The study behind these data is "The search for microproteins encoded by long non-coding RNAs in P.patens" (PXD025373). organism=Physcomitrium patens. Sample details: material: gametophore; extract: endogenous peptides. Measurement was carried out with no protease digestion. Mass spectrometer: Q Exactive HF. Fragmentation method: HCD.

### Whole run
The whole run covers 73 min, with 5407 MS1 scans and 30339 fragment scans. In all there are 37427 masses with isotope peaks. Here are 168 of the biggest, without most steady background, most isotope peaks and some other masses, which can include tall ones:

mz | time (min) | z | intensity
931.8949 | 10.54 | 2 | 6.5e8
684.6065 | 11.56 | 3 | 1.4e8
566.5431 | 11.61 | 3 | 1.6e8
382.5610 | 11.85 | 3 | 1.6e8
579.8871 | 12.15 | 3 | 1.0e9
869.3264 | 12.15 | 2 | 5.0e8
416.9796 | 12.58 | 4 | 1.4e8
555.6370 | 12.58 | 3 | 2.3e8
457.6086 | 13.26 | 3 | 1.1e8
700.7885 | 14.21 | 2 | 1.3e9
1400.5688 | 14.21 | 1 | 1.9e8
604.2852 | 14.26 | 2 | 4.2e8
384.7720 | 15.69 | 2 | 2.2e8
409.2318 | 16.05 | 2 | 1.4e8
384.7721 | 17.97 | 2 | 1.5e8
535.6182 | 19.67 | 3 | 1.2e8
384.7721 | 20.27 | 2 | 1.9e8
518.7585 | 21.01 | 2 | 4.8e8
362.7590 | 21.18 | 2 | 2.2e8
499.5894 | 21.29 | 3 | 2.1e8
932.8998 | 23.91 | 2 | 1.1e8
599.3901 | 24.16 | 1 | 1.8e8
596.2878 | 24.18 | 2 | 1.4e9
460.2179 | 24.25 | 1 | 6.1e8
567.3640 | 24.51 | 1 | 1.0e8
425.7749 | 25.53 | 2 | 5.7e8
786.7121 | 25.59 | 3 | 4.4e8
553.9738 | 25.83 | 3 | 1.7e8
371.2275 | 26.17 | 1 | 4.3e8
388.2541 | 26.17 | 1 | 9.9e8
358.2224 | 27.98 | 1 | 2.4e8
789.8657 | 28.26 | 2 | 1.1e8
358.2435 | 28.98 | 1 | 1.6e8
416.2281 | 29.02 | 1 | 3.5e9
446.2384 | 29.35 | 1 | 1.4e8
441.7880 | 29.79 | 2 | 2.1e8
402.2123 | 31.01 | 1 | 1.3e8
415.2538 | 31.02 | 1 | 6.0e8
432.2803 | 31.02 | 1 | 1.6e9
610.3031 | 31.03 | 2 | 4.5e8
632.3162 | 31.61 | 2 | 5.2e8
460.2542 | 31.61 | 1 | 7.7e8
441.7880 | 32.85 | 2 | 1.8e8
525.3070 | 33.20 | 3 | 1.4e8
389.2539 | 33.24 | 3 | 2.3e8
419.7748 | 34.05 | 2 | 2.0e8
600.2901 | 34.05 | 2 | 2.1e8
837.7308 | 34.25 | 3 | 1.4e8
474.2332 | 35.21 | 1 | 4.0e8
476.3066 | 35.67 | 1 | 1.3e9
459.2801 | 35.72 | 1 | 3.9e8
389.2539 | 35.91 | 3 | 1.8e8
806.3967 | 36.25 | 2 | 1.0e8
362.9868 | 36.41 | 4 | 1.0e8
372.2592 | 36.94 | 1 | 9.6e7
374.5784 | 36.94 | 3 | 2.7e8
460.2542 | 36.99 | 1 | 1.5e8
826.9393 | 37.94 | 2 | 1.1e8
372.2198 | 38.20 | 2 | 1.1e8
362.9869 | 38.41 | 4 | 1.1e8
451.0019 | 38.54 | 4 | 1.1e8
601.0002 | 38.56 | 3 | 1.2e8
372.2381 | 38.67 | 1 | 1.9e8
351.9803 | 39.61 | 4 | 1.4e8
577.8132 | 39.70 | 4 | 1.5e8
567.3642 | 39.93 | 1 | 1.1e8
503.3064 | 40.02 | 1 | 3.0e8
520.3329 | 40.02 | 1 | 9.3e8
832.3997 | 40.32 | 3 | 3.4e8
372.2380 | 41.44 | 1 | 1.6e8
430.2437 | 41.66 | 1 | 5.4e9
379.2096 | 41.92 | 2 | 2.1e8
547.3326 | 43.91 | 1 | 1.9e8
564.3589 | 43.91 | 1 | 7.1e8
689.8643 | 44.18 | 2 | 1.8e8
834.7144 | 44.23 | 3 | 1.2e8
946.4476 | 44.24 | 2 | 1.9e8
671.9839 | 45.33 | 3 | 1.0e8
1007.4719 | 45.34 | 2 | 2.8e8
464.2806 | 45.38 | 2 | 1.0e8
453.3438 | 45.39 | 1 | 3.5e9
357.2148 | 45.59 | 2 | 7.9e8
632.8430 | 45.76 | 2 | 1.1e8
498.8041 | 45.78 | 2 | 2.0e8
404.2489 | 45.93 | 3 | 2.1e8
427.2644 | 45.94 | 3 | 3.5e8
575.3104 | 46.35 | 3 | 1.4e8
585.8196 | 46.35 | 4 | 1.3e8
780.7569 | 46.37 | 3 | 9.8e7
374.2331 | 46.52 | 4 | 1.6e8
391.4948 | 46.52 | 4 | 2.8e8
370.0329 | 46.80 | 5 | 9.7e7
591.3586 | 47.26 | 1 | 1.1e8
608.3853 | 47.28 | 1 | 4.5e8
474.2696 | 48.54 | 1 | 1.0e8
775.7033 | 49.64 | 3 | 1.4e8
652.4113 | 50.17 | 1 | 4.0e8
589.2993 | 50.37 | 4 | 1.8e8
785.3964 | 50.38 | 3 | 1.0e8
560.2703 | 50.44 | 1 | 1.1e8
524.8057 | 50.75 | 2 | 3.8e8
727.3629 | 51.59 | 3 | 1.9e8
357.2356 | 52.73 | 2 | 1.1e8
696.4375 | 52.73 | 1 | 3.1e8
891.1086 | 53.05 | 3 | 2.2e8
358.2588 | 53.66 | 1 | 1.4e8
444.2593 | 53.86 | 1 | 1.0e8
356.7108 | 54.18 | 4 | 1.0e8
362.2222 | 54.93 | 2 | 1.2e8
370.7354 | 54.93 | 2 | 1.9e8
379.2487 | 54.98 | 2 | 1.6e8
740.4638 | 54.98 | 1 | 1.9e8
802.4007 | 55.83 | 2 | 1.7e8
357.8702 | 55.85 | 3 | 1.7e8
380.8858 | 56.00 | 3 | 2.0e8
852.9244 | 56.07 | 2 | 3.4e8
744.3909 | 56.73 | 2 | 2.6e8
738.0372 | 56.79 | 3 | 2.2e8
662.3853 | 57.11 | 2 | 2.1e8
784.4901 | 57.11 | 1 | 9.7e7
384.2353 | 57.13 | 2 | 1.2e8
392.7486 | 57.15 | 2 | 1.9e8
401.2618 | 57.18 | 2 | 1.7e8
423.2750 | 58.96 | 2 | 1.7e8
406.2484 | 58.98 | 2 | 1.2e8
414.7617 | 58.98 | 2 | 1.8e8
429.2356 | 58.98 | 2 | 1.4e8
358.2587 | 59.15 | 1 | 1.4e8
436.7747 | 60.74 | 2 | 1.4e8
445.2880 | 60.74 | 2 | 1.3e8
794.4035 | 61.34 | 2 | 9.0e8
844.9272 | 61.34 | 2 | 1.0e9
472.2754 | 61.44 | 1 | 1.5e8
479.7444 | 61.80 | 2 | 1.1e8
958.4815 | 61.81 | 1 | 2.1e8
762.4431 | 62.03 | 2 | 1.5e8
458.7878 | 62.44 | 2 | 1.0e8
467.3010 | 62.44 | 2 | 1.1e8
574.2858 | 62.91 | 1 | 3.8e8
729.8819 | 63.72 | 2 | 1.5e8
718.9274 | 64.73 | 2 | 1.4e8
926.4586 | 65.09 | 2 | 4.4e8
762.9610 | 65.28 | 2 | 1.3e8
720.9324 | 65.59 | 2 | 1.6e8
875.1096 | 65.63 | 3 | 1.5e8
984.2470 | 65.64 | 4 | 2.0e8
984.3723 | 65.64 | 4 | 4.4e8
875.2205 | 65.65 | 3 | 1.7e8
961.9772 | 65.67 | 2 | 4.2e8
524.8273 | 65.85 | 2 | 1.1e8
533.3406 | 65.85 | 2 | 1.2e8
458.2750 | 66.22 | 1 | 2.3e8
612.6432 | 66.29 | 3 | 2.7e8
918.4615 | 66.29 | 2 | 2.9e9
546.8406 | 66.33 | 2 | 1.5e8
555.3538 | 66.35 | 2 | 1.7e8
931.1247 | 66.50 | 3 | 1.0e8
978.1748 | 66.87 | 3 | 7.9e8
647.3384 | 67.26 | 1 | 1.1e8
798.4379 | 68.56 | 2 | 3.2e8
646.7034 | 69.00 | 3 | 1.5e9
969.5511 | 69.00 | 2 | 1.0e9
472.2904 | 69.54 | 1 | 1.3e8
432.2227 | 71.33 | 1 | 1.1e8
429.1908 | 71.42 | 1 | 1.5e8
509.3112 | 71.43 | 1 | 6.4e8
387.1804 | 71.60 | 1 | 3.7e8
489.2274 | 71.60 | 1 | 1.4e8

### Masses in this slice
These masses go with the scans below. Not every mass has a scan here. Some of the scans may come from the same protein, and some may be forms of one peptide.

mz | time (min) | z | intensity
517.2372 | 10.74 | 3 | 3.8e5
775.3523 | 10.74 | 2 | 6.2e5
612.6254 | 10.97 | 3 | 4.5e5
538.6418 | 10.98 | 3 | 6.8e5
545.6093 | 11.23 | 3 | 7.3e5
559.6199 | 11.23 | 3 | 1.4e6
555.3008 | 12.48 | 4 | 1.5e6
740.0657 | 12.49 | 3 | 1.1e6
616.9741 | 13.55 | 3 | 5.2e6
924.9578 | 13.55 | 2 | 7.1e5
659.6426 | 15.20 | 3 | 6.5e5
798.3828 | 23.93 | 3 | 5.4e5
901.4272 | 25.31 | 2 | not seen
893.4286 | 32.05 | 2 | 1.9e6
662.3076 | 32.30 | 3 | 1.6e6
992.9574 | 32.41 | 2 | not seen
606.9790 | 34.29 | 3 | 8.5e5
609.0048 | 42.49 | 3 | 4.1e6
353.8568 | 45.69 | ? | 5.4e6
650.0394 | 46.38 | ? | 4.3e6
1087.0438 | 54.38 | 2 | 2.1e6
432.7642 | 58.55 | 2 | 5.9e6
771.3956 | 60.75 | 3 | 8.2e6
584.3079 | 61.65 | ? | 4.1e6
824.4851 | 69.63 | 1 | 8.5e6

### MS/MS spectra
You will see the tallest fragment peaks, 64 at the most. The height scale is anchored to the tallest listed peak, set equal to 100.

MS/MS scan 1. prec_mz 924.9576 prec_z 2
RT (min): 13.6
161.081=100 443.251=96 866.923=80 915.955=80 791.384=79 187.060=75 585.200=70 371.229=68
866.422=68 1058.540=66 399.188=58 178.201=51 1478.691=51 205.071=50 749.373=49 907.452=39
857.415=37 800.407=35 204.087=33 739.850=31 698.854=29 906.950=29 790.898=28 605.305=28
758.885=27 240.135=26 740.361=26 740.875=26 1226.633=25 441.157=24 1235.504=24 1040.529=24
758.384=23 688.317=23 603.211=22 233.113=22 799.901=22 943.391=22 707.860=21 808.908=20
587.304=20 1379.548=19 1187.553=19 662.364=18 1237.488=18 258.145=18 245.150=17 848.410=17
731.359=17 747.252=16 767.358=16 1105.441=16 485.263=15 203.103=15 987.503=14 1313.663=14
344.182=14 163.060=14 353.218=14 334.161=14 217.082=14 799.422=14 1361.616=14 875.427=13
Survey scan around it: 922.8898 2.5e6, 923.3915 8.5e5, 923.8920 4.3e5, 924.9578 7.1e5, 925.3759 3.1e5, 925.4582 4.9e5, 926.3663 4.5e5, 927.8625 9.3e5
Ion assignments:
233.113 → y2
334.161 → y3
791.384 → y8
1187.553 → y12
1478.691 → y15
739.850 → y15++
258.145 → b2
371.229 → b3
662.364 → b6
799.422 → b7
987.503 → b9
1058.540 → b10
1226.633 → b12
1313.663 → b13
707.860 → b14++
758.384 → b15++
808.908 → b16++
866.422 → b17++
240.135 → b2-H2O
353.218 → b3-H2O
1040.529 → b10-H2O
605.305 → b12-NH3++
698.854 → b14-H2O++
749.373 → b15-H2O++
799.901 → b16-H2O++
857.415 → b17-H2O++
915.955 → prec-H2O++
203.103 → internal TT
217.082 → internal TD
758.885 → b15++ iso1
800.407 → b16-H2O++ iso1
866.923 → b17++ iso1
Assignment: EKLPGHHSTAPASTTTDV - firm, 99%
Source protein: Dehydrin (LOC112282923, A9U2L3)

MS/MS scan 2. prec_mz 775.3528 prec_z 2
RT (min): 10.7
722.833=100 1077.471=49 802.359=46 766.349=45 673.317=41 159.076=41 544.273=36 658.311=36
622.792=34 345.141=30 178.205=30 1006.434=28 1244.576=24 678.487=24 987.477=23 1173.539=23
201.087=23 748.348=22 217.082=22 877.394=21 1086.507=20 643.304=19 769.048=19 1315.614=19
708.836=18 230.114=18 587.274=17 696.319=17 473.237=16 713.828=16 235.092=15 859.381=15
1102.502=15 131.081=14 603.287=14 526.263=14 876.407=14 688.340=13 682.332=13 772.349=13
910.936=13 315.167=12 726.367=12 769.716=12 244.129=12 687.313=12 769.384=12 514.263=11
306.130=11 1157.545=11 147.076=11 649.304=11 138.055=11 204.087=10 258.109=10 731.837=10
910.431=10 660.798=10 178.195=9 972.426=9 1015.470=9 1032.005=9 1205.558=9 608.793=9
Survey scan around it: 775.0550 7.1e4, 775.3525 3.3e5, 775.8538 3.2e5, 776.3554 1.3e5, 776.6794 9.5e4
Ion assignments:
235.092 → y2
306.130 → y3
748.348 → y8
877.394 → y9
1006.434 → y10
1077.471 → y11
1205.558 → y12
603.287 → y12++
660.798 → y13++
696.319 → y14++
731.837 → y15++
159.076 → b2
230.114 → b3
345.141 → b4
473.237 → b5
544.273 → b6
673.317 → b7
802.359 → b8
859.381 → b9
987.477 → b10
1102.502 → b11
1173.539 → b12
587.274 → b12++
1244.576 → b13
622.792 → b13++
1315.614 → b14
658.311 → b14++
722.833 → b15++
217.082 → y2-H2O
687.313 → y14-H2O++
526.263 → b6-H2O
649.304 → b14-H2O++
713.828 → b15-H2O++
131.081 → a2
766.349 → prec-H2O++
201.087 → internal AE
244.129 → internal DK
258.109 → internal AAD
315.167 → internal ADK
Assignment: SAADKAEEGKDAAAES - firm, 99%
Source protein: Uncharacterized protein (LOC112275596, A0A2K1IJC3)

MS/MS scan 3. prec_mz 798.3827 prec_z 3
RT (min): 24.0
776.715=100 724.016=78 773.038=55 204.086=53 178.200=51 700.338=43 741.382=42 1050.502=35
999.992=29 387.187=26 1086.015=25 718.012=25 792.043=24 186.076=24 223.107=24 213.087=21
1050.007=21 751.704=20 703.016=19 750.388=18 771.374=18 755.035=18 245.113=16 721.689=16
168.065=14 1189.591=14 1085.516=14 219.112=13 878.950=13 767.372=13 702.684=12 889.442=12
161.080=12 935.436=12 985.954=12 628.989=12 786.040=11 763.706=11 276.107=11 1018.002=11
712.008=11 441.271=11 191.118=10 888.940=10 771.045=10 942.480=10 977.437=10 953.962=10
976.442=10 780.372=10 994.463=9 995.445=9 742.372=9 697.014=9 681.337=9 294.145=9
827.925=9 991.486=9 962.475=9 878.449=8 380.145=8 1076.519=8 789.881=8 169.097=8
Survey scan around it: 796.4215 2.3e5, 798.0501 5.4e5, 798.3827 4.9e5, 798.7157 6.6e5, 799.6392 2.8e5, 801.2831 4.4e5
Ion assignments: no ion series assigned
Assignment: not identified

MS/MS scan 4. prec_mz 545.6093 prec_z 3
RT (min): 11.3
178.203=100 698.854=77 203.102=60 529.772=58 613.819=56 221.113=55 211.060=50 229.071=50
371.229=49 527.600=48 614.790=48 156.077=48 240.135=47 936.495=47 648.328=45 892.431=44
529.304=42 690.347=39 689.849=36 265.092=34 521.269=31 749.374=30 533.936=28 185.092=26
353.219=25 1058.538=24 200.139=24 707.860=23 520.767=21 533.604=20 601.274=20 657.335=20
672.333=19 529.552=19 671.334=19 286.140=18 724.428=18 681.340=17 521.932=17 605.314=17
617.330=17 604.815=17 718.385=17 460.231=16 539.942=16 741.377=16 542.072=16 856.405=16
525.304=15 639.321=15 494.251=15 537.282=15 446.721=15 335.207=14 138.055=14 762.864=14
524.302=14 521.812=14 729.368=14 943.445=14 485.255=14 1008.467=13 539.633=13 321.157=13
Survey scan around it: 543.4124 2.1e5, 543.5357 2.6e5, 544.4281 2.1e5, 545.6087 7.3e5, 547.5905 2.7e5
Against scan 1, this peptide measures about 214.09 Da lighter. Shared peaks include that scan's b3, b10 and b14++.
Ion assignments:
221.113 → y2
749.374 → y8
371.229 → b3
525.304 → b5
494.251 → b9++
1058.538 → b10
529.772 → b10++
613.819 → b12++
657.335 → b13++
707.860 → b14++
203.102 → y2-H2O
240.135 → b2-H2O
353.219 → b3-H2O
520.767 → b10-H2O++
604.815 → b12-H2O++
698.854 → b14-H2O++
605.314 → b12-H2O++ iso1
Assignment: EKLPGHHSTAPASTTT - firm, 99%
Source protein: Dehydrin (LOC112282923, A9U2L3)

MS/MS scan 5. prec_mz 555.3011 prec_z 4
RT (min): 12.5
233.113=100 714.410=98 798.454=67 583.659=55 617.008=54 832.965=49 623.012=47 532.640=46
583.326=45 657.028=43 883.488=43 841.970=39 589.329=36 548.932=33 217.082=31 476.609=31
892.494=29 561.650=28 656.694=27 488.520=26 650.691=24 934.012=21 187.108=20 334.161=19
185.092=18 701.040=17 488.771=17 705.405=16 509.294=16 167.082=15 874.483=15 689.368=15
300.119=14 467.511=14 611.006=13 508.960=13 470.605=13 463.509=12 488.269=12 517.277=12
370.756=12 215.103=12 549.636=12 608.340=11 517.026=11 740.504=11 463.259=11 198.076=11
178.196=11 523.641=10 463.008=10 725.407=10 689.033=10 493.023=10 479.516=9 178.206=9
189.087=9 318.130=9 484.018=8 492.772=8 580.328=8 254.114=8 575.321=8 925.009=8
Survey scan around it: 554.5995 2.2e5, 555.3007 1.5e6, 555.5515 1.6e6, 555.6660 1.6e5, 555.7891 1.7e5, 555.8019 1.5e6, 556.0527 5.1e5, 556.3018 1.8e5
Against scan 1, the neutral mass is about 369.27 Da heavier. The peaks in common include scan 1's y2 and y3. Shifted by that mass, divided by the ion's charge: scan 1's b3 to 740.504 (b6 here), b14++ to 892.494 (b17++ here).
Ion assignments:
233.113 → y2
334.161 → y3
740.504 → b6
370.756 → b6++
714.410 → b13++
476.609 → b13+++
508.960 → b14+++
798.454 → b15++
532.640 → b15+++
841.970 → b16++
561.650 → b16+++
892.494 → b17++
701.040 → b20+++
215.103 → y2-H2O
705.405 → b13-H2O++
832.965 → b16-H2O++
883.488 → b17-H2O++
934.012 → b18-H2O++
189.087 → internal ST
217.082 → internal TD
300.119 → internal TTD-H2O
318.130 → internal TTD
509.294 → b14+++ iso1
Assignment: KIKEKLPGHHSTAPASTTTDV - good, 90%
Source protein: Dehydrin (LOC112282923, A9U2L3)

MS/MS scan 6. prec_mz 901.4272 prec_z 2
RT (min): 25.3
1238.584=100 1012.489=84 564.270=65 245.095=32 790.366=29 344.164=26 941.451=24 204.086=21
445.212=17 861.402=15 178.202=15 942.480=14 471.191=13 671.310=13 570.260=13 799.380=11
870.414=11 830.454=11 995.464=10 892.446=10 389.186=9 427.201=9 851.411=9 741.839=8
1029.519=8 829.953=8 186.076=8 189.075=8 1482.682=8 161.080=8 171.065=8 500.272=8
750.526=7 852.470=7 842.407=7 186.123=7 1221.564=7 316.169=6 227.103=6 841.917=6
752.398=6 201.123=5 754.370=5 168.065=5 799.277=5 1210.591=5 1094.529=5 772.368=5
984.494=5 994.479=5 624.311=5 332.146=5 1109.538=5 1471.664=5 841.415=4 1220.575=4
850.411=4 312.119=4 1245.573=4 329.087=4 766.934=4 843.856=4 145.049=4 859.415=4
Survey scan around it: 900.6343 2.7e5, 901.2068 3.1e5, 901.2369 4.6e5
Ion assignments:
564.270 → y5
790.366 → y7
861.402 → y8
1245.573 → y13
389.186 → b3
799.380 → b8
870.414 → b9
941.451 → b10
1012.489 → b11
1109.538 → b12
1238.584 → b13
1482.682 → b15
741.839 → b15++
500.272 → y5-CH4SO
427.201 → b9-NH3++
994.479 → b11-H2O
995.464 → b11-NH3
1220.575 → b13-H2O
1221.564 → b13-NH3
984.494 → a11
1210.591 → a13
201.123 → internal VT
227.103 → internal EP
245.095 → internal PM[+15.9949]
344.164 → internal PM[+15.9949]V
445.212 → internal PM[+15.9949]VT
471.191 → internal PEPM[+15.9949]
570.260 → internal PEPM[+15.9949]V
671.310 → internal PEPM[+15.9949]VT
Assignment: KMEPANGAAAAPEPM[+15.9949]VTT - firm, 99%
Source protein: peptidylprolyl isomerase (LOC112296124, A0A7I4BKQ2)

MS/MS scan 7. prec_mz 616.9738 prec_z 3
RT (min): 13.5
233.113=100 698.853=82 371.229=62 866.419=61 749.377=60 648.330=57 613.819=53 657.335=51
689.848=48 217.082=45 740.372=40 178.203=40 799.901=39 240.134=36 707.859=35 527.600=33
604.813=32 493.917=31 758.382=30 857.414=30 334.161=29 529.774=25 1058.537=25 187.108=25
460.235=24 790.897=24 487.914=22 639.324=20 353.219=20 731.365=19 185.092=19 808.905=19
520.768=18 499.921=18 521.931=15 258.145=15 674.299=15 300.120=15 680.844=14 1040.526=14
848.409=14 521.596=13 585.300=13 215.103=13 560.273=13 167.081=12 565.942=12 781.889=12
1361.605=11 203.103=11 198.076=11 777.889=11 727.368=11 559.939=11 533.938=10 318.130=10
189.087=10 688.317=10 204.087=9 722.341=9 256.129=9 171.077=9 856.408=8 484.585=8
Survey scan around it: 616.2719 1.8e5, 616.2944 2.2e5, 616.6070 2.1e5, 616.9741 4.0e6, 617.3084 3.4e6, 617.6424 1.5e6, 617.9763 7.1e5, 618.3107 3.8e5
The same neutral mass as scan 1, in a different charge state and at about the same time. The peaks in common include scan 1's b3, b10, b14++, b15++, b16++, b17++, y2 and y3.
Ion assignments:
233.113 → y2
334.161 → y3
258.145 → b2
371.229 → b3
1058.537 → b10
529.774 → b10++
613.819 → b12++
657.335 → b13++
707.859 → b14++
758.382 → b15++
808.905 → b16++
866.419 → b17++
215.103 → y2-H2O
240.134 → b2-H2O
353.219 → b3-H2O
1040.526 → b10-H2O
520.768 → b10-H2O++
604.813 → b12-H2O++
648.330 → b13-H2O++
698.853 → b14-H2O++
749.377 → b15-H2O++
799.901 → b16-H2O++
857.414 → b17-H2O++
171.077 → internal ST-H2O
185.092 → internal TT-H2O
189.087 → internal ST
203.103 → internal TT
217.082 → internal TD
256.129 → internal PAS
300.120 → internal TTD-H2O
318.130 → internal TTD
Assignment: EKLPGHHSTAPASTTTDV - firm, 99%
Source protein: Dehydrin (LOC112282923, A9U2L3)

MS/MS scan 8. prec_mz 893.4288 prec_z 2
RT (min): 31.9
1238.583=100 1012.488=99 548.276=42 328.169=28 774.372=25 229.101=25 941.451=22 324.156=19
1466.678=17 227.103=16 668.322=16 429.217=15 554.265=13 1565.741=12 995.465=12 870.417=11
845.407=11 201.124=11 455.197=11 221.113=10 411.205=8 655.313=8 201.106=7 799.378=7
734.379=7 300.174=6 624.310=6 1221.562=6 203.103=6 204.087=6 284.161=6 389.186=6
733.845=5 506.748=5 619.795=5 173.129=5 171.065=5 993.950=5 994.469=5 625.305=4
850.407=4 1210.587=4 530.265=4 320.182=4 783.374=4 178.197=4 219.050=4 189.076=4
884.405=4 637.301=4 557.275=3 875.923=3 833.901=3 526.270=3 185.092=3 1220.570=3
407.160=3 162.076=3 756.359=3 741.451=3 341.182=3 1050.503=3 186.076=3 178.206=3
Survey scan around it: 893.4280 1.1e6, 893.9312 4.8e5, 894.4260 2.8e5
Against scan 6, the neutral mass is about 16.00 Da lighter. Shared peaks include scan 6's b3, b8, b9, b10, b11 and b13. Shifted by that mass, divided by the ion's charge: scan 6's b15 to 1466.678, b15++ to 733.845, y5 to 548.276, y7 to 774.372, y8 to 845.407.
Ion assignments:
221.113 → y2
320.182 → y3
548.276 → y5
774.372 → y7
845.407 → y8
389.186 → b3
557.275 → b5
799.378 → b8
870.417 → b9
941.451 → b10
1012.488 → b11
506.748 → b11++
1238.583 → b13
619.795 → b13++
668.322 → b14++
1466.678 → b15
733.845 → b15++
1565.741 → b16
783.374 → b16++
833.901 → b17++
203.103 → y2-H2O
530.265 → y5-H2O
756.359 → y7-H2O
994.469 → b11-H2O
995.465 → b11-NH3
1220.570 → b13-H2O
1221.562 → b13-NH3
1210.587 → a13
173.129 → internal VT-CO
201.106 → internal PM-CO
201.124 → internal VT
227.103 → internal EP
229.101 → internal PM
324.156 → internal PEP
328.169 → internal PMV
429.217 → internal PMVT
455.197 → internal PEPM
554.265 → internal PEPMV
655.313 → internal PEPMVT
Assignment: KMEPANGAAAAPEPMVTT - firm, 99%
Source protein: peptidylprolyl isomerase (LOC112296124, A0A7I4BKQ2)

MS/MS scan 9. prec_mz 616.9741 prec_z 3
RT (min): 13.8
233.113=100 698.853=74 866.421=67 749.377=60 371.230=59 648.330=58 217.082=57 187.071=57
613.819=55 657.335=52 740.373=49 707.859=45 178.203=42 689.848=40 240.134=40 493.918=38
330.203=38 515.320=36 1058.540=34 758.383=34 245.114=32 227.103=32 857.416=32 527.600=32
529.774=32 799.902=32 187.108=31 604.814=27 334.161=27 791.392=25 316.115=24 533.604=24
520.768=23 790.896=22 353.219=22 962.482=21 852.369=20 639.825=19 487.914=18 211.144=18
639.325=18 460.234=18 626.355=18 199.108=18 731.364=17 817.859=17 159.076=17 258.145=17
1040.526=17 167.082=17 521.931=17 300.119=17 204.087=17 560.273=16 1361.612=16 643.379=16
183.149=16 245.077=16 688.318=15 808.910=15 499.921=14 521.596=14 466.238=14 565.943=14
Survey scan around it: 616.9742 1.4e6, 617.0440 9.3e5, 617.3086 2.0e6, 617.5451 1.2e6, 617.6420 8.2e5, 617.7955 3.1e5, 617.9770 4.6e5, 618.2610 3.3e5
Same neutral mass as scan 1, in a different charge state and at about the same time. Shared peaks include scan 1's b3, b10, b14++, b15++, b16++, b17++, y2 and y3.
Ion assignments:
233.113 → y2
334.161 → y3
258.145 → b2
371.230 → b3
1058.540 → b10
529.774 → b10++
613.819 → b12++
657.335 → b13++
707.859 → b14++
758.383 → b15++
808.910 → b16++
866.421 → b17++
240.134 → b2-H2O
353.219 → b3-H2O
1040.526 → b10-H2O
520.768 → b10-H2O++
604.814 → b12-H2O++
648.330 → b13-H2O++
698.853 → b14-H2O++
749.377 → b15-H2O++
799.902 → b16-H2O++
857.416 → b17-H2O++
159.076 → internal AS
183.149 → internal LP-CO
211.144 → internal LP
217.082 → internal TD
Assignment: EKLPGHHSTAPASTTTDV - firm, 99%
Source protein: Dehydrin (LOC112282923, A9U2L3)

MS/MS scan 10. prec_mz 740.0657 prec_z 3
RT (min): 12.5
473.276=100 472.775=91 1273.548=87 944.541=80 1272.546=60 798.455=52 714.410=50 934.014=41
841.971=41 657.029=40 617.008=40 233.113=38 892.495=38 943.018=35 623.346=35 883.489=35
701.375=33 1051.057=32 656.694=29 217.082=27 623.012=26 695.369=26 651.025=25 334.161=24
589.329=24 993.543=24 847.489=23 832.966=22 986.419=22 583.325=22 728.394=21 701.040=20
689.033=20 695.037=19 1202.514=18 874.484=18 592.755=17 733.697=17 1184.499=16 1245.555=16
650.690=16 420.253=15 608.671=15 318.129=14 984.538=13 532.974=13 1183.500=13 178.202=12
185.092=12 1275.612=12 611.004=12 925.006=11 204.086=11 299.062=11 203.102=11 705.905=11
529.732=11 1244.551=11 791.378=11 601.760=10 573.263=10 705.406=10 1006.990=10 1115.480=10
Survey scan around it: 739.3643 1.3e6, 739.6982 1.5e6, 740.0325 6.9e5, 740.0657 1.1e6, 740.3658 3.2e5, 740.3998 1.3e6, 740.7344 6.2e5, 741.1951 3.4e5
The same neutral mass as scan 5, in a different charge state and at about the same time. The peaks in common include that scan's b13++, b15++, b16++, b17++, y2 and y3.
Ion assignments:
233.113 → y2
334.161 → y3
791.378 → y8
714.410 → b13++
798.455 → b15++
841.971 → b16++
892.495 → b17++
943.018 → b18++
993.543 → b19++
1051.057 → b20++
705.406 → b13-H2O++
832.966 → b16-H2O++
883.489 → b17-H2O++
934.014 → b18-H2O++
984.538 → b19-H2O++
318.129 → internal TTD
705.905 → b13-H2O++ iso1
Assignment: KIKEKLPGHHSTAPASTTTDV - good, 90%
Source protein: Dehydrin (LOC112282923, A9U2L3)

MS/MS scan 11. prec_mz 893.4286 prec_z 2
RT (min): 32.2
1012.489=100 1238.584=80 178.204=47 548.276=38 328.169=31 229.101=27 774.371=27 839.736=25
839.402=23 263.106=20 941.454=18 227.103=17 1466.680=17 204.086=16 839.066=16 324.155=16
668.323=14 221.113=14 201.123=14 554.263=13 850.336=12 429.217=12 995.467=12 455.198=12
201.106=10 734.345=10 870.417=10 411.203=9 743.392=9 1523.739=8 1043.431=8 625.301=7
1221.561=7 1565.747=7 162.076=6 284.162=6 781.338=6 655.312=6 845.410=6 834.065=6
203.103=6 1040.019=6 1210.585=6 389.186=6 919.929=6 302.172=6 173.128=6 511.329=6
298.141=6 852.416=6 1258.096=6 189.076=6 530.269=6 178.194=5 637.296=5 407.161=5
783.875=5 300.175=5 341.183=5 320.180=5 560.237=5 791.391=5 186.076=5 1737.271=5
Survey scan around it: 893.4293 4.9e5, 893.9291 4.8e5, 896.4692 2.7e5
The same precursor as scan 8 and at about the same time. Recurring here: that scan's b14++, b15, b16, y2, y3, y5, y7 and y8.
Ion assignments:
221.113 → y2
320.180 → y3
548.276 → y5
774.371 → y7
845.410 → y8
389.186 → b3
870.417 → b9
941.454 → b10
1012.489 → b11
1238.584 → b13
668.323 → b14++
1466.680 → b15
1565.747 → b16
203.103 → y2-H2O
302.172 → y3-H2O
530.269 → y5-H2O
995.467 → b11-NH3
1221.561 → b13-NH3
1210.585 → a13
173.128 → internal VT-CO
201.106 → internal PM-CO
201.123 → internal VT
227.103 → internal EP
229.101 → internal PM
298.141 → internal EPA
324.155 → internal PEP
328.169 → internal PMV
429.217 → internal PMVT
455.198 → internal PEPM
554.263 → internal PEPMV
655.312 → internal PEPMVT
Assignment: KMEPANGAAAAPEPMVTT - good, 90%
Source protein: peptidylprolyl isomerase (LOC112296124, A0A7I4BKQ2)

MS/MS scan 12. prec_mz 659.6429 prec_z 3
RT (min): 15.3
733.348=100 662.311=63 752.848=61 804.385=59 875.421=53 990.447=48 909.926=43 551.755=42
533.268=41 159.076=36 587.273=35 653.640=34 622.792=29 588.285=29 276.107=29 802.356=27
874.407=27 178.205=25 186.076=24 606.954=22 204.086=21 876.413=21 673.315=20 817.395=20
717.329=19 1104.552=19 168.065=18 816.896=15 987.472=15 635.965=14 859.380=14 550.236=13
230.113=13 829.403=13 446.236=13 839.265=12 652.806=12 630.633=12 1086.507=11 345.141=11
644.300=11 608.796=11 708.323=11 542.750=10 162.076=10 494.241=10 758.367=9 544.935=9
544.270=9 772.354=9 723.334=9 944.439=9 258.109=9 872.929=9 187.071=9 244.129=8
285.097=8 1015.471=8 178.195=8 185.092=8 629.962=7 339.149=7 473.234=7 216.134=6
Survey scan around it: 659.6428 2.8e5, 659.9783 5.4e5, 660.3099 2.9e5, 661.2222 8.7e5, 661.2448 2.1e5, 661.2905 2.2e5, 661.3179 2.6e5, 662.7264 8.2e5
Compared with scan 2, this peptide measures about 427.22 Da heavier. The peaks in common include that scan's b5, b6, b7, b8, b9, b10, b12++ and b13++. Shifted by that mass, divided by the ion's charge: that scan's y2 to 662.311 (y6 here), y3 to 733.348 (y7 here), y12++ to 816.896 (y16++ here), y13++ to 874.407 (y17++ here), y14++ to 909.926 (y18++ here).
Ion assignments:
446.236 → y4
533.268 → y5
662.311 → y6
733.348 → y7
804.385 → y8
875.421 → y9
990.447 → y10
588.285 → y12++
652.806 → y13++
717.329 → y14++
752.848 → y15++
816.896 → y16++
874.407 → y17++
909.926 → y18++
606.954 → y18+++
630.633 → y19+++
159.076 → b2
230.113 → b3
345.141 → b4
473.234 → b5
544.270 → b6
673.315 → b7
802.356 → b8
859.380 → b9
987.472 → b10
494.241 → b10++
551.755 → b11++
587.273 → b12++
622.792 → b13++
944.439 → b19++
644.300 → y6-H2O
708.323 → y14-H2O++
542.750 → b11-H2O++
653.640 → prec-H2O+++
187.071 → internal AD
216.134 → internal DK-CO
244.129 → internal DK
258.109 → internal AAD
817.395 → y16++ iso1
Assignment: SAADKAEEGKDAAAESAREA - firm, 99%
Source protein: Uncharacterized protein (LOC112275596, A0A2K1IJC3)

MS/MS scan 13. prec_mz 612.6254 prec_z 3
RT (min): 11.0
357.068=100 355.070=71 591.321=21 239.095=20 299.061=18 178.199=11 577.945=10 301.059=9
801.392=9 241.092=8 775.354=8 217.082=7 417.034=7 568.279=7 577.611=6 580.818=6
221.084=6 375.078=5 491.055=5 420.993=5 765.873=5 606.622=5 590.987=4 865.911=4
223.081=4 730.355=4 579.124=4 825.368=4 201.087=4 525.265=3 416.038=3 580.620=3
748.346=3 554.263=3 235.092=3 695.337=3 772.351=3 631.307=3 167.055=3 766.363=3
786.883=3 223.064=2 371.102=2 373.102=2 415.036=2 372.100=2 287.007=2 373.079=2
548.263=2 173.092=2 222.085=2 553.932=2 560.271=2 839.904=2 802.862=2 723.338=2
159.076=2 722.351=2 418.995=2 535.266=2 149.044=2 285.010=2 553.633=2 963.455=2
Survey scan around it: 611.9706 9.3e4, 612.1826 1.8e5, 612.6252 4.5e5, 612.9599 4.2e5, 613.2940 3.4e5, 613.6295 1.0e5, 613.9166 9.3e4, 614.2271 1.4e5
Relative to scan 2, this peptide measures about 286.16 Da heavier. Shared peaks include scan 2's b2, y2 and y8. Moved by the same mass, divided by the ion's charge: scan 2's b4 to 631.307 (b7 here), b12++ to 730.355 (b15++ here), b13++ to 765.873 (b16++ here), b14++ to 801.392 (b17++ here), b15++ to 865.911 (b18++ here).
Ion assignments:
235.092 → y2
748.346 → y8
775.354 → y16++
159.076 → b2
631.307 → b7
730.355 → b15++
765.873 → b16++
801.392 → b17++
865.911 → b18++
217.082 → y2-H2O
606.622 → prec-H2O+++
Assignment: SAKSAADKAEEGKDAAAES - good, 90%
Source protein: Uncharacterized protein (LOC112275596, A0A2K1IJC3)

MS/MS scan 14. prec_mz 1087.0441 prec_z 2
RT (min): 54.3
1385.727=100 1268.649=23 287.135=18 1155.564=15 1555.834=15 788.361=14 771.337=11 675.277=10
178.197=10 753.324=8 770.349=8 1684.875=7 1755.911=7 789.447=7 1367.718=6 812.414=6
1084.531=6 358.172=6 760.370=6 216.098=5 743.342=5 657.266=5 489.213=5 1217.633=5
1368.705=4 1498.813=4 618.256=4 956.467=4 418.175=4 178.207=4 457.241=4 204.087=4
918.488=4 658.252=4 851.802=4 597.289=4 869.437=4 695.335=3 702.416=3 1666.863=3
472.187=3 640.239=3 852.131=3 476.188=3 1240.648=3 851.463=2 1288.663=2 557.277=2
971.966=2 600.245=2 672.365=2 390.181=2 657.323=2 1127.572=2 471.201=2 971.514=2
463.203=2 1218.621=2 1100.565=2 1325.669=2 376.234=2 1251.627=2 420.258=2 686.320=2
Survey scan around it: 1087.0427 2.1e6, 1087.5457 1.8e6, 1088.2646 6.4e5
Ion assignments:
702.416 → y7
789.447 → y8
918.488 → y9
1217.633 → y12
1288.663 → y13
1385.727 → y14
1498.813 → y15
1555.834 → y16
1684.875 → y17
1755.911 → y18
216.098 → b2
287.135 → b3
418.175 → b4
489.213 → b5
618.256 → b6
675.277 → b7
788.361 → b8
971.966 → b20++
1367.718 → y14-H2O
1368.705 → y14-NH3
1666.863 → y17-H2O
471.201 → b5-H2O
472.187 → b5-NH3
600.245 → b6-H2O
657.266 → b7-H2O
658.252 → b7-NH3
770.349 → b8-H2O
771.337 → b8-NH3
390.181 → a4
760.370 → a8
597.289 → internal PAEGLE
Assignment: TNAMAEGLPAEGLESKGSQAIV - firm, 99%
Source protein: Peptidase S54 rhomboid domain-containing protein (LOC112278528, A9TNZ0)

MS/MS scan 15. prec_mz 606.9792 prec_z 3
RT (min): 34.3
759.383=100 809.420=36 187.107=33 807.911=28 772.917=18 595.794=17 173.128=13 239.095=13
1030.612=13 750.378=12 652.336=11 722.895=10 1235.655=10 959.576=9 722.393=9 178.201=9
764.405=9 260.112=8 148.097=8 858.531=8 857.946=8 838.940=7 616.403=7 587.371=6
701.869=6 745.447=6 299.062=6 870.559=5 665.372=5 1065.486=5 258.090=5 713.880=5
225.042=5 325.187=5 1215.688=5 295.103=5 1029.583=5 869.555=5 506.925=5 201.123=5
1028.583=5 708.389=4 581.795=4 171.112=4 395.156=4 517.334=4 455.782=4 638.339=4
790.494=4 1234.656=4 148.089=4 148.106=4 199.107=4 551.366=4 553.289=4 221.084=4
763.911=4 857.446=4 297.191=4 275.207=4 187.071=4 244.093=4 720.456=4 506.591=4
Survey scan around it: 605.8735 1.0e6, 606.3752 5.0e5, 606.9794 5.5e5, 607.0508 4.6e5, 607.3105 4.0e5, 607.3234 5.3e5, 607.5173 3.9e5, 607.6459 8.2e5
Ion assignments:
325.187 → b4
595.794 → b12++
652.336 → b13++
701.869 → b14++
759.383 → b15++
807.911 → b16++
857.446 → b17++
187.107 → y2-H2O
750.378 → b15-H2O++
297.191 → a4
Assignment: GPGLKPEGETSHIVDPVS - good, 90%
Source protein: Uncharacterized protein (LOC112287018, A0A2K1K229)

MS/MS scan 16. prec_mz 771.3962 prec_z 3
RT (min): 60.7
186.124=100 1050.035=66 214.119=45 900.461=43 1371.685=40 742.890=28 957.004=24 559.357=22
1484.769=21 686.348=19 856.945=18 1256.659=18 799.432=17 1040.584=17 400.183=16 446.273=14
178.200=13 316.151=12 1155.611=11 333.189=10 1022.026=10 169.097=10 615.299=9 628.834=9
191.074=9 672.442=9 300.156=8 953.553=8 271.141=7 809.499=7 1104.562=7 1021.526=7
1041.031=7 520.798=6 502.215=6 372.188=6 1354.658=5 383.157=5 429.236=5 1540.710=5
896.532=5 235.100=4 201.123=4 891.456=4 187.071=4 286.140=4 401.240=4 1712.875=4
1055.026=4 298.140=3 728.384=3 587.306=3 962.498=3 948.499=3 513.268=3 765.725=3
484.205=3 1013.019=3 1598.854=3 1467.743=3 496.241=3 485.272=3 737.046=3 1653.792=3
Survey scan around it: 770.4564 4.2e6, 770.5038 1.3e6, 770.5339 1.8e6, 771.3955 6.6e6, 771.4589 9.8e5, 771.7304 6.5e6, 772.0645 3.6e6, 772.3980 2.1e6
Ion assignments:
333.189 → y3
446.273 → y4
559.357 → y5
672.442 → y6
809.499 → y7
896.532 → y8
953.553 → y9
1040.584 → y10
520.798 → y10++
1155.611 → y11
1256.659 → y12
628.834 → y12++
1371.685 → y13
686.348 → y13++
1484.769 → y14
742.890 → y14++
799.432 → y15++
1712.875 → y16
856.945 → y16++
900.461 → y17++
957.004 → y18++
1021.526 → y19++
1050.035 → y20++
214.119 → b2
271.141 → b3
400.183 → b4
513.268 → b5
1354.658 → y13-NH3
1467.743 → y14-NH3
891.456 → y17-H2O++
948.499 → y18-NH3++
1013.019 → y19-NH3++
1041.031 → y20-H2O++
383.157 → b4-NH3
496.241 → b5-NH3
186.124 → a2
372.188 → a4
485.272 → a5
765.725 → prec-NH3+++
187.071 → internal GE
201.123 → internal LS
286.140 → internal VGE
298.140 → internal LSD-H2O
300.156 → internal GEL
316.151 → internal LSD
429.236 → internal LSDI
1022.026 → y19++ iso1
Assignment: NVGELSDIIDTDSGSHIILRTG - firm, 99%
Source protein: Peptidyl-prolyl cis-trans isomerase (LOC112287189, A0A7I4EZD6)

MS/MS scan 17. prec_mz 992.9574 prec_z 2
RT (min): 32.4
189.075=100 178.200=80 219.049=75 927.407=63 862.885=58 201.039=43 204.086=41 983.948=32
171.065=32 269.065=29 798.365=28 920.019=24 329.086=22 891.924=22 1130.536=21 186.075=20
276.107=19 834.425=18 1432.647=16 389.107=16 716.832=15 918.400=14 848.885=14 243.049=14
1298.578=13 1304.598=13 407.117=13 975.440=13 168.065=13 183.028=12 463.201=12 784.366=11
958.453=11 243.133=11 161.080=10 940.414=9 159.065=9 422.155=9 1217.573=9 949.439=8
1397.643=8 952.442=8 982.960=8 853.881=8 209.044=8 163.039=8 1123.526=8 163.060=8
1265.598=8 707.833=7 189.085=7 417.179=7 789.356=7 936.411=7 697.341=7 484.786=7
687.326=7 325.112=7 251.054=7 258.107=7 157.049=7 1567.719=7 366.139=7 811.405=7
Ion assignments:
1298.578 → y11
1397.643 → y12
891.924 → y16++
949.439 → y17++
687.326 → b7
958.453 → b9
1130.536 → b11
1217.573 → b12
1304.598 → b13
1432.647 → b14
716.832 → b14++
798.365 → b15++
862.885 → b16++
927.407 → b17++
243.133 → y2-H2O
707.833 → b14-H2O++
789.356 → b15-H2O++
853.881 → b16-H2O++
918.400 → b17-H2O++
983.948 → prec-H2O++
258.107 → internal GAE
422.155 → internal YEE
Assignment: SDGAEKVRDTASSQYEEL - firm, 99%
Source protein: Uncharacterized protein (LOC112275596, A0A2K1IJC3)

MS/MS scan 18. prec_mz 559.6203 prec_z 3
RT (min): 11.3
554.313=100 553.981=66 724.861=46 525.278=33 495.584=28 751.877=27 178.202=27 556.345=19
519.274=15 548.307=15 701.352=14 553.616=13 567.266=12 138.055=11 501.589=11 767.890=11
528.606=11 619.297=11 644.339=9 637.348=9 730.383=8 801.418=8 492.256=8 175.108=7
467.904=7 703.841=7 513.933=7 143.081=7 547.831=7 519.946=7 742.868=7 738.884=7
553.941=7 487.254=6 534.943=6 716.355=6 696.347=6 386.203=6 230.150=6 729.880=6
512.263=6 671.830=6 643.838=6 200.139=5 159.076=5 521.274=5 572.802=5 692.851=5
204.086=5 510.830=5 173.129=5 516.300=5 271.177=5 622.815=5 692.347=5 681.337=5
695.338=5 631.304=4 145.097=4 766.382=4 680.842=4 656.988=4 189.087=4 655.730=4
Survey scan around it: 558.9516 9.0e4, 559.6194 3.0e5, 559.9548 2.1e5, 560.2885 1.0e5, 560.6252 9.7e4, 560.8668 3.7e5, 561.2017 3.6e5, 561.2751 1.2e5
Ion assignments:
175.108 → y2
703.841 → y15++
767.890 → y16++
512.263 → y16+++
143.081 → b2
271.177 → b3
386.203 → b4
487.254 → b5
572.802 → b12++
643.838 → b14++
701.352 → b15++
751.877 → b16++
801.418 → b17++
692.347 → b15-H2O++
742.868 → b16-H2O++
553.616 → prec-H2O+++
553.941 → prec-NH3+++
644.339 → b14++ iso1
692.851 → b15-H2O++ iso1
Assignment: AAKDTAGSAKDKAADTVG - firm, 99%
Source protein: Uncharacterized protein (LOC112275596, A0A2K1IJC3)

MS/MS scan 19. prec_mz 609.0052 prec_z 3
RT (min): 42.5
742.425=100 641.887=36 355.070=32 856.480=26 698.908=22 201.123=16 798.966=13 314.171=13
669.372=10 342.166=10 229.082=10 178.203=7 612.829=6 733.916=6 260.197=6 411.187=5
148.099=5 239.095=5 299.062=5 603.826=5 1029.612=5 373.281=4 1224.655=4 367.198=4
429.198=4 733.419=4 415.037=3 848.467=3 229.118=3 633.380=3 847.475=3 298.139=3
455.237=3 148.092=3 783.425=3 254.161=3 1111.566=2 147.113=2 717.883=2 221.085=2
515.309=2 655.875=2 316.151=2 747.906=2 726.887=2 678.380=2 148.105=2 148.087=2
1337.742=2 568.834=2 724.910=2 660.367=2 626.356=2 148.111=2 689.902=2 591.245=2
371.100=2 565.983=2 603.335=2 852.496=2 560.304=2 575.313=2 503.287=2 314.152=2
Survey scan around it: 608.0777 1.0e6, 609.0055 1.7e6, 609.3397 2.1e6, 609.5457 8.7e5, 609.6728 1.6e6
Ion assignments:
147.113 → y1
260.197 → y2
373.281 → y3
1029.612 → y9
515.309 → y9++
641.887 → y11++
698.908 → y12++
742.425 → y13++
798.966 → y14++
856.480 → y15++
229.082 → b2
342.166 → b3
429.198 → b4
633.380 → y11-NH3++
689.902 → y12-H2O++
733.419 → y13-H2O++
733.916 → y13-NH3++
847.475 → y15-H2O++
411.187 → b4-H2O
314.171 → a3
603.335 → prec-NH3+++
201.123 → internal IS
229.118 → internal DI
254.161 → internal PR
298.139 → internal DIS-H2O
316.151 → internal DIS
455.237 → internal SNPR
Assignment: [+42.0106]-ADISNPRPMVNSKLLK - firm, 99%
Source protein: Replication factor A protein 3 (LOC112278338, A9RQK1)

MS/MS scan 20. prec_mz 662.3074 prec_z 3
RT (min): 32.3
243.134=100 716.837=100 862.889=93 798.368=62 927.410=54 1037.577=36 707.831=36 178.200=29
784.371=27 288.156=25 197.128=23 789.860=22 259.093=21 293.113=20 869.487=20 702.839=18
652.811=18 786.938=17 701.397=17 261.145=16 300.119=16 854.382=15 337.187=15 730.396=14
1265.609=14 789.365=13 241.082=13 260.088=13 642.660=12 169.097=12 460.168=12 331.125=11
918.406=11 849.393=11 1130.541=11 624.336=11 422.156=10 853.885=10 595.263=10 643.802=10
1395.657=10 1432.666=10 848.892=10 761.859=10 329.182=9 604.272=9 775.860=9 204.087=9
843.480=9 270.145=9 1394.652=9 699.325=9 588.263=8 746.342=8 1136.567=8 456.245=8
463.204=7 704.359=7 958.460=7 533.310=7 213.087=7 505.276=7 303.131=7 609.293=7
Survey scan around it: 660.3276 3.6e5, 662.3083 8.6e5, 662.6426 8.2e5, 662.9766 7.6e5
Same neutral mass as scan 17, in a different charge state and at about the same time. Recurring here: that scan's b9, b11, b14, b14++, b15++, b16++ and b17++.
Ion assignments:
261.145 → y2
699.325 → y12++
260.088 → b3
331.125 → b4
460.168 → b5
588.263 → b6
958.460 → b9
1130.541 → b11
609.293 → b12++
652.811 → b13++
1432.666 → b14
716.837 → b14++
798.368 → b15++
862.889 → b16++
927.410 → b17++
243.134 → y2-H2O
643.802 → b13-H2O++
707.831 → b14-H2O++
789.365 → b15-H2O++
789.860 → b15-NH3++
853.885 → b16-H2O++
854.382 → b16-NH3++
918.406 → b17-H2O++
303.131 → a4
241.082 → internal EE-H2O
259.093 → internal EE
293.113 → internal YE
329.182 → internal AEK
422.156 → internal YEE
Assignment: SDGAEKVRDTASSQYEEL - firm, 99%
Source protein: Uncharacterized protein (LOC112275596, A0A2K1IJC3)

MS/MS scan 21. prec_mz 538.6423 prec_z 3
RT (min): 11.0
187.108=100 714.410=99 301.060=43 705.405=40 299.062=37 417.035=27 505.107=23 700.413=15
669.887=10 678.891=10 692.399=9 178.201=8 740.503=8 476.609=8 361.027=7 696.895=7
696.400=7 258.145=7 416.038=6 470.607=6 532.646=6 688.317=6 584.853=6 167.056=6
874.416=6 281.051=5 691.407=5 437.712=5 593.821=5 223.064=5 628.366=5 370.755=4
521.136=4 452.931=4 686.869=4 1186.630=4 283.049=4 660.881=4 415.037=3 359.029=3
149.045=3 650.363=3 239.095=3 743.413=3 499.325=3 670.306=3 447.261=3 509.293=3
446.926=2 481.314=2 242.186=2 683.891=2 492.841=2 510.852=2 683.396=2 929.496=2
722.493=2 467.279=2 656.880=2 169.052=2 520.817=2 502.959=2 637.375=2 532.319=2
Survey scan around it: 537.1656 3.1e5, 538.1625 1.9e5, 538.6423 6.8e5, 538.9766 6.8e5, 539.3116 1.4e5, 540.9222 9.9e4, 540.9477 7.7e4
Compared with scan 5, the neutral mass is about 604.27 Da lighter. The peaks in common include that scan's b6, b6++ and b13++.
Ion assignments:
187.108 → y2
258.145 → y3
874.416 → y9
437.712 → y9++
686.869 → y13++
743.413 → y14++
242.186 → b2
499.325 → b4
740.503 → b6
370.755 → b6++
584.853 → b10++
628.366 → b11++
678.891 → b12++
714.410 → b13++
481.314 → b4-H2O
722.493 → b6-H2O
669.887 → b12-H2O++
705.405 → b13-H2O++
Assignment: KIKEKLPGHHSTAPA - firm, 99%
Source protein: Dehydrin (LOC112282923, A9U2L3)

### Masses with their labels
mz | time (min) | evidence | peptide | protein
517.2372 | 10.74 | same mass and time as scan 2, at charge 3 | SAADKAEEGKDAAAES | Uncharacterized protein (A0A2K1IJC3)
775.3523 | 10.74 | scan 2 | SAADKAEEGKDAAAES | Uncharacterized protein (A0A2K1IJC3)
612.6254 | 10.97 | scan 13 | SAKSAADKAEEGKDAAAES | Uncharacterized protein (A0A2K1IJC3)
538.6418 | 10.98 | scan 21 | KIKEKLPGHHSTAPA | Dehydrin (A9U2L3)
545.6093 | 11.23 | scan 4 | EKLPGHHSTAPASTTT | Dehydrin (A9U2L3)
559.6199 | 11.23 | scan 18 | AAKDTAGSAKDKAADTVG | Uncharacterized protein (A0A2K1IJC3)
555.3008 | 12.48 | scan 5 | KIKEKLPGHHSTAPASTTTDV | Dehydrin (A9U2L3)
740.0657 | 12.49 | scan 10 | KIKEKLPGHHSTAPASTTTDV | Dehydrin (A9U2L3)
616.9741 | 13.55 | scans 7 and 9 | EKLPGHHSTAPASTTTDV | Dehydrin (A9U2L3)
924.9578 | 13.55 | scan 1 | EKLPGHHSTAPASTTTDV | Dehydrin (A9U2L3)
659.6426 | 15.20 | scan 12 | SAADKAEEGKDAAAESAREA | Uncharacterized protein (A0A2K1IJC3)
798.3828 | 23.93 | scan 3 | not assigned | -
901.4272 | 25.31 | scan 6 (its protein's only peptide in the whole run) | KMEPANGAAAAPEPM[+15.9949]VTT | peptidylprolyl isomerase (A0A7I4BKQ2) (rests on one peptide)
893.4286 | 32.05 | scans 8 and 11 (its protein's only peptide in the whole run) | KMEPANGAAAAPEPMVTT | peptidylprolyl isomerase (A0A7I4BKQ2) (rests on one peptide)
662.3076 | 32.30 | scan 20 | SDGAEKVRDTASSQYEEL | Uncharacterized protein (A0A2K1IJC3)
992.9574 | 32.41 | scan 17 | SDGAEKVRDTASSQYEEL | Uncharacterized protein (A0A2K1IJC3)
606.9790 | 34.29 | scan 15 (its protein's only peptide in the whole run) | GPGLKPEGETSHIVDPVS | Uncharacterized protein (A0A2K1K229) (rests on one peptide)
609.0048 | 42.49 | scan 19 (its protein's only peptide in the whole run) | [+42.0106]-ADISNPRPMVNSKLLK | Replication factor A protein 3 (A9RQK1) (rests on one peptide)
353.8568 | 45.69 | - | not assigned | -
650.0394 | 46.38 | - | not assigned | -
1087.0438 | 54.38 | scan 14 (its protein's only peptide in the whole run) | TNAMAEGLPAEGLESKGSQAIV | Peptidase S54 rhomboid domain-containing protein (A9TNZ0) (rests on one peptide)
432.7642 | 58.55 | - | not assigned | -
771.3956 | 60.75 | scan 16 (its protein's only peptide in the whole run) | NVGELSDIIDTDSGSHIILRTG | Peptidyl-prolyl cis-trans isomerase (A0A7I4EZD6) (rests on one peptide)
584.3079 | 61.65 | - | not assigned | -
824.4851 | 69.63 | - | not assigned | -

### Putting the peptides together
- Scans 1, 4, 5, 7, 9, 10 and 21: 4 peptides of Dehydrin (LOC112282923, A9U2L3). These scans cover residues 270-290 of its 290 residues.
- Scans 2, 12, 13, 17, 18 and 20: 5 peptides of Uncharacterized protein (LOC112275596, A0A2K1IJC3). These scans cover residues 77-94, 168-190 and 301-318 of its 318 residues.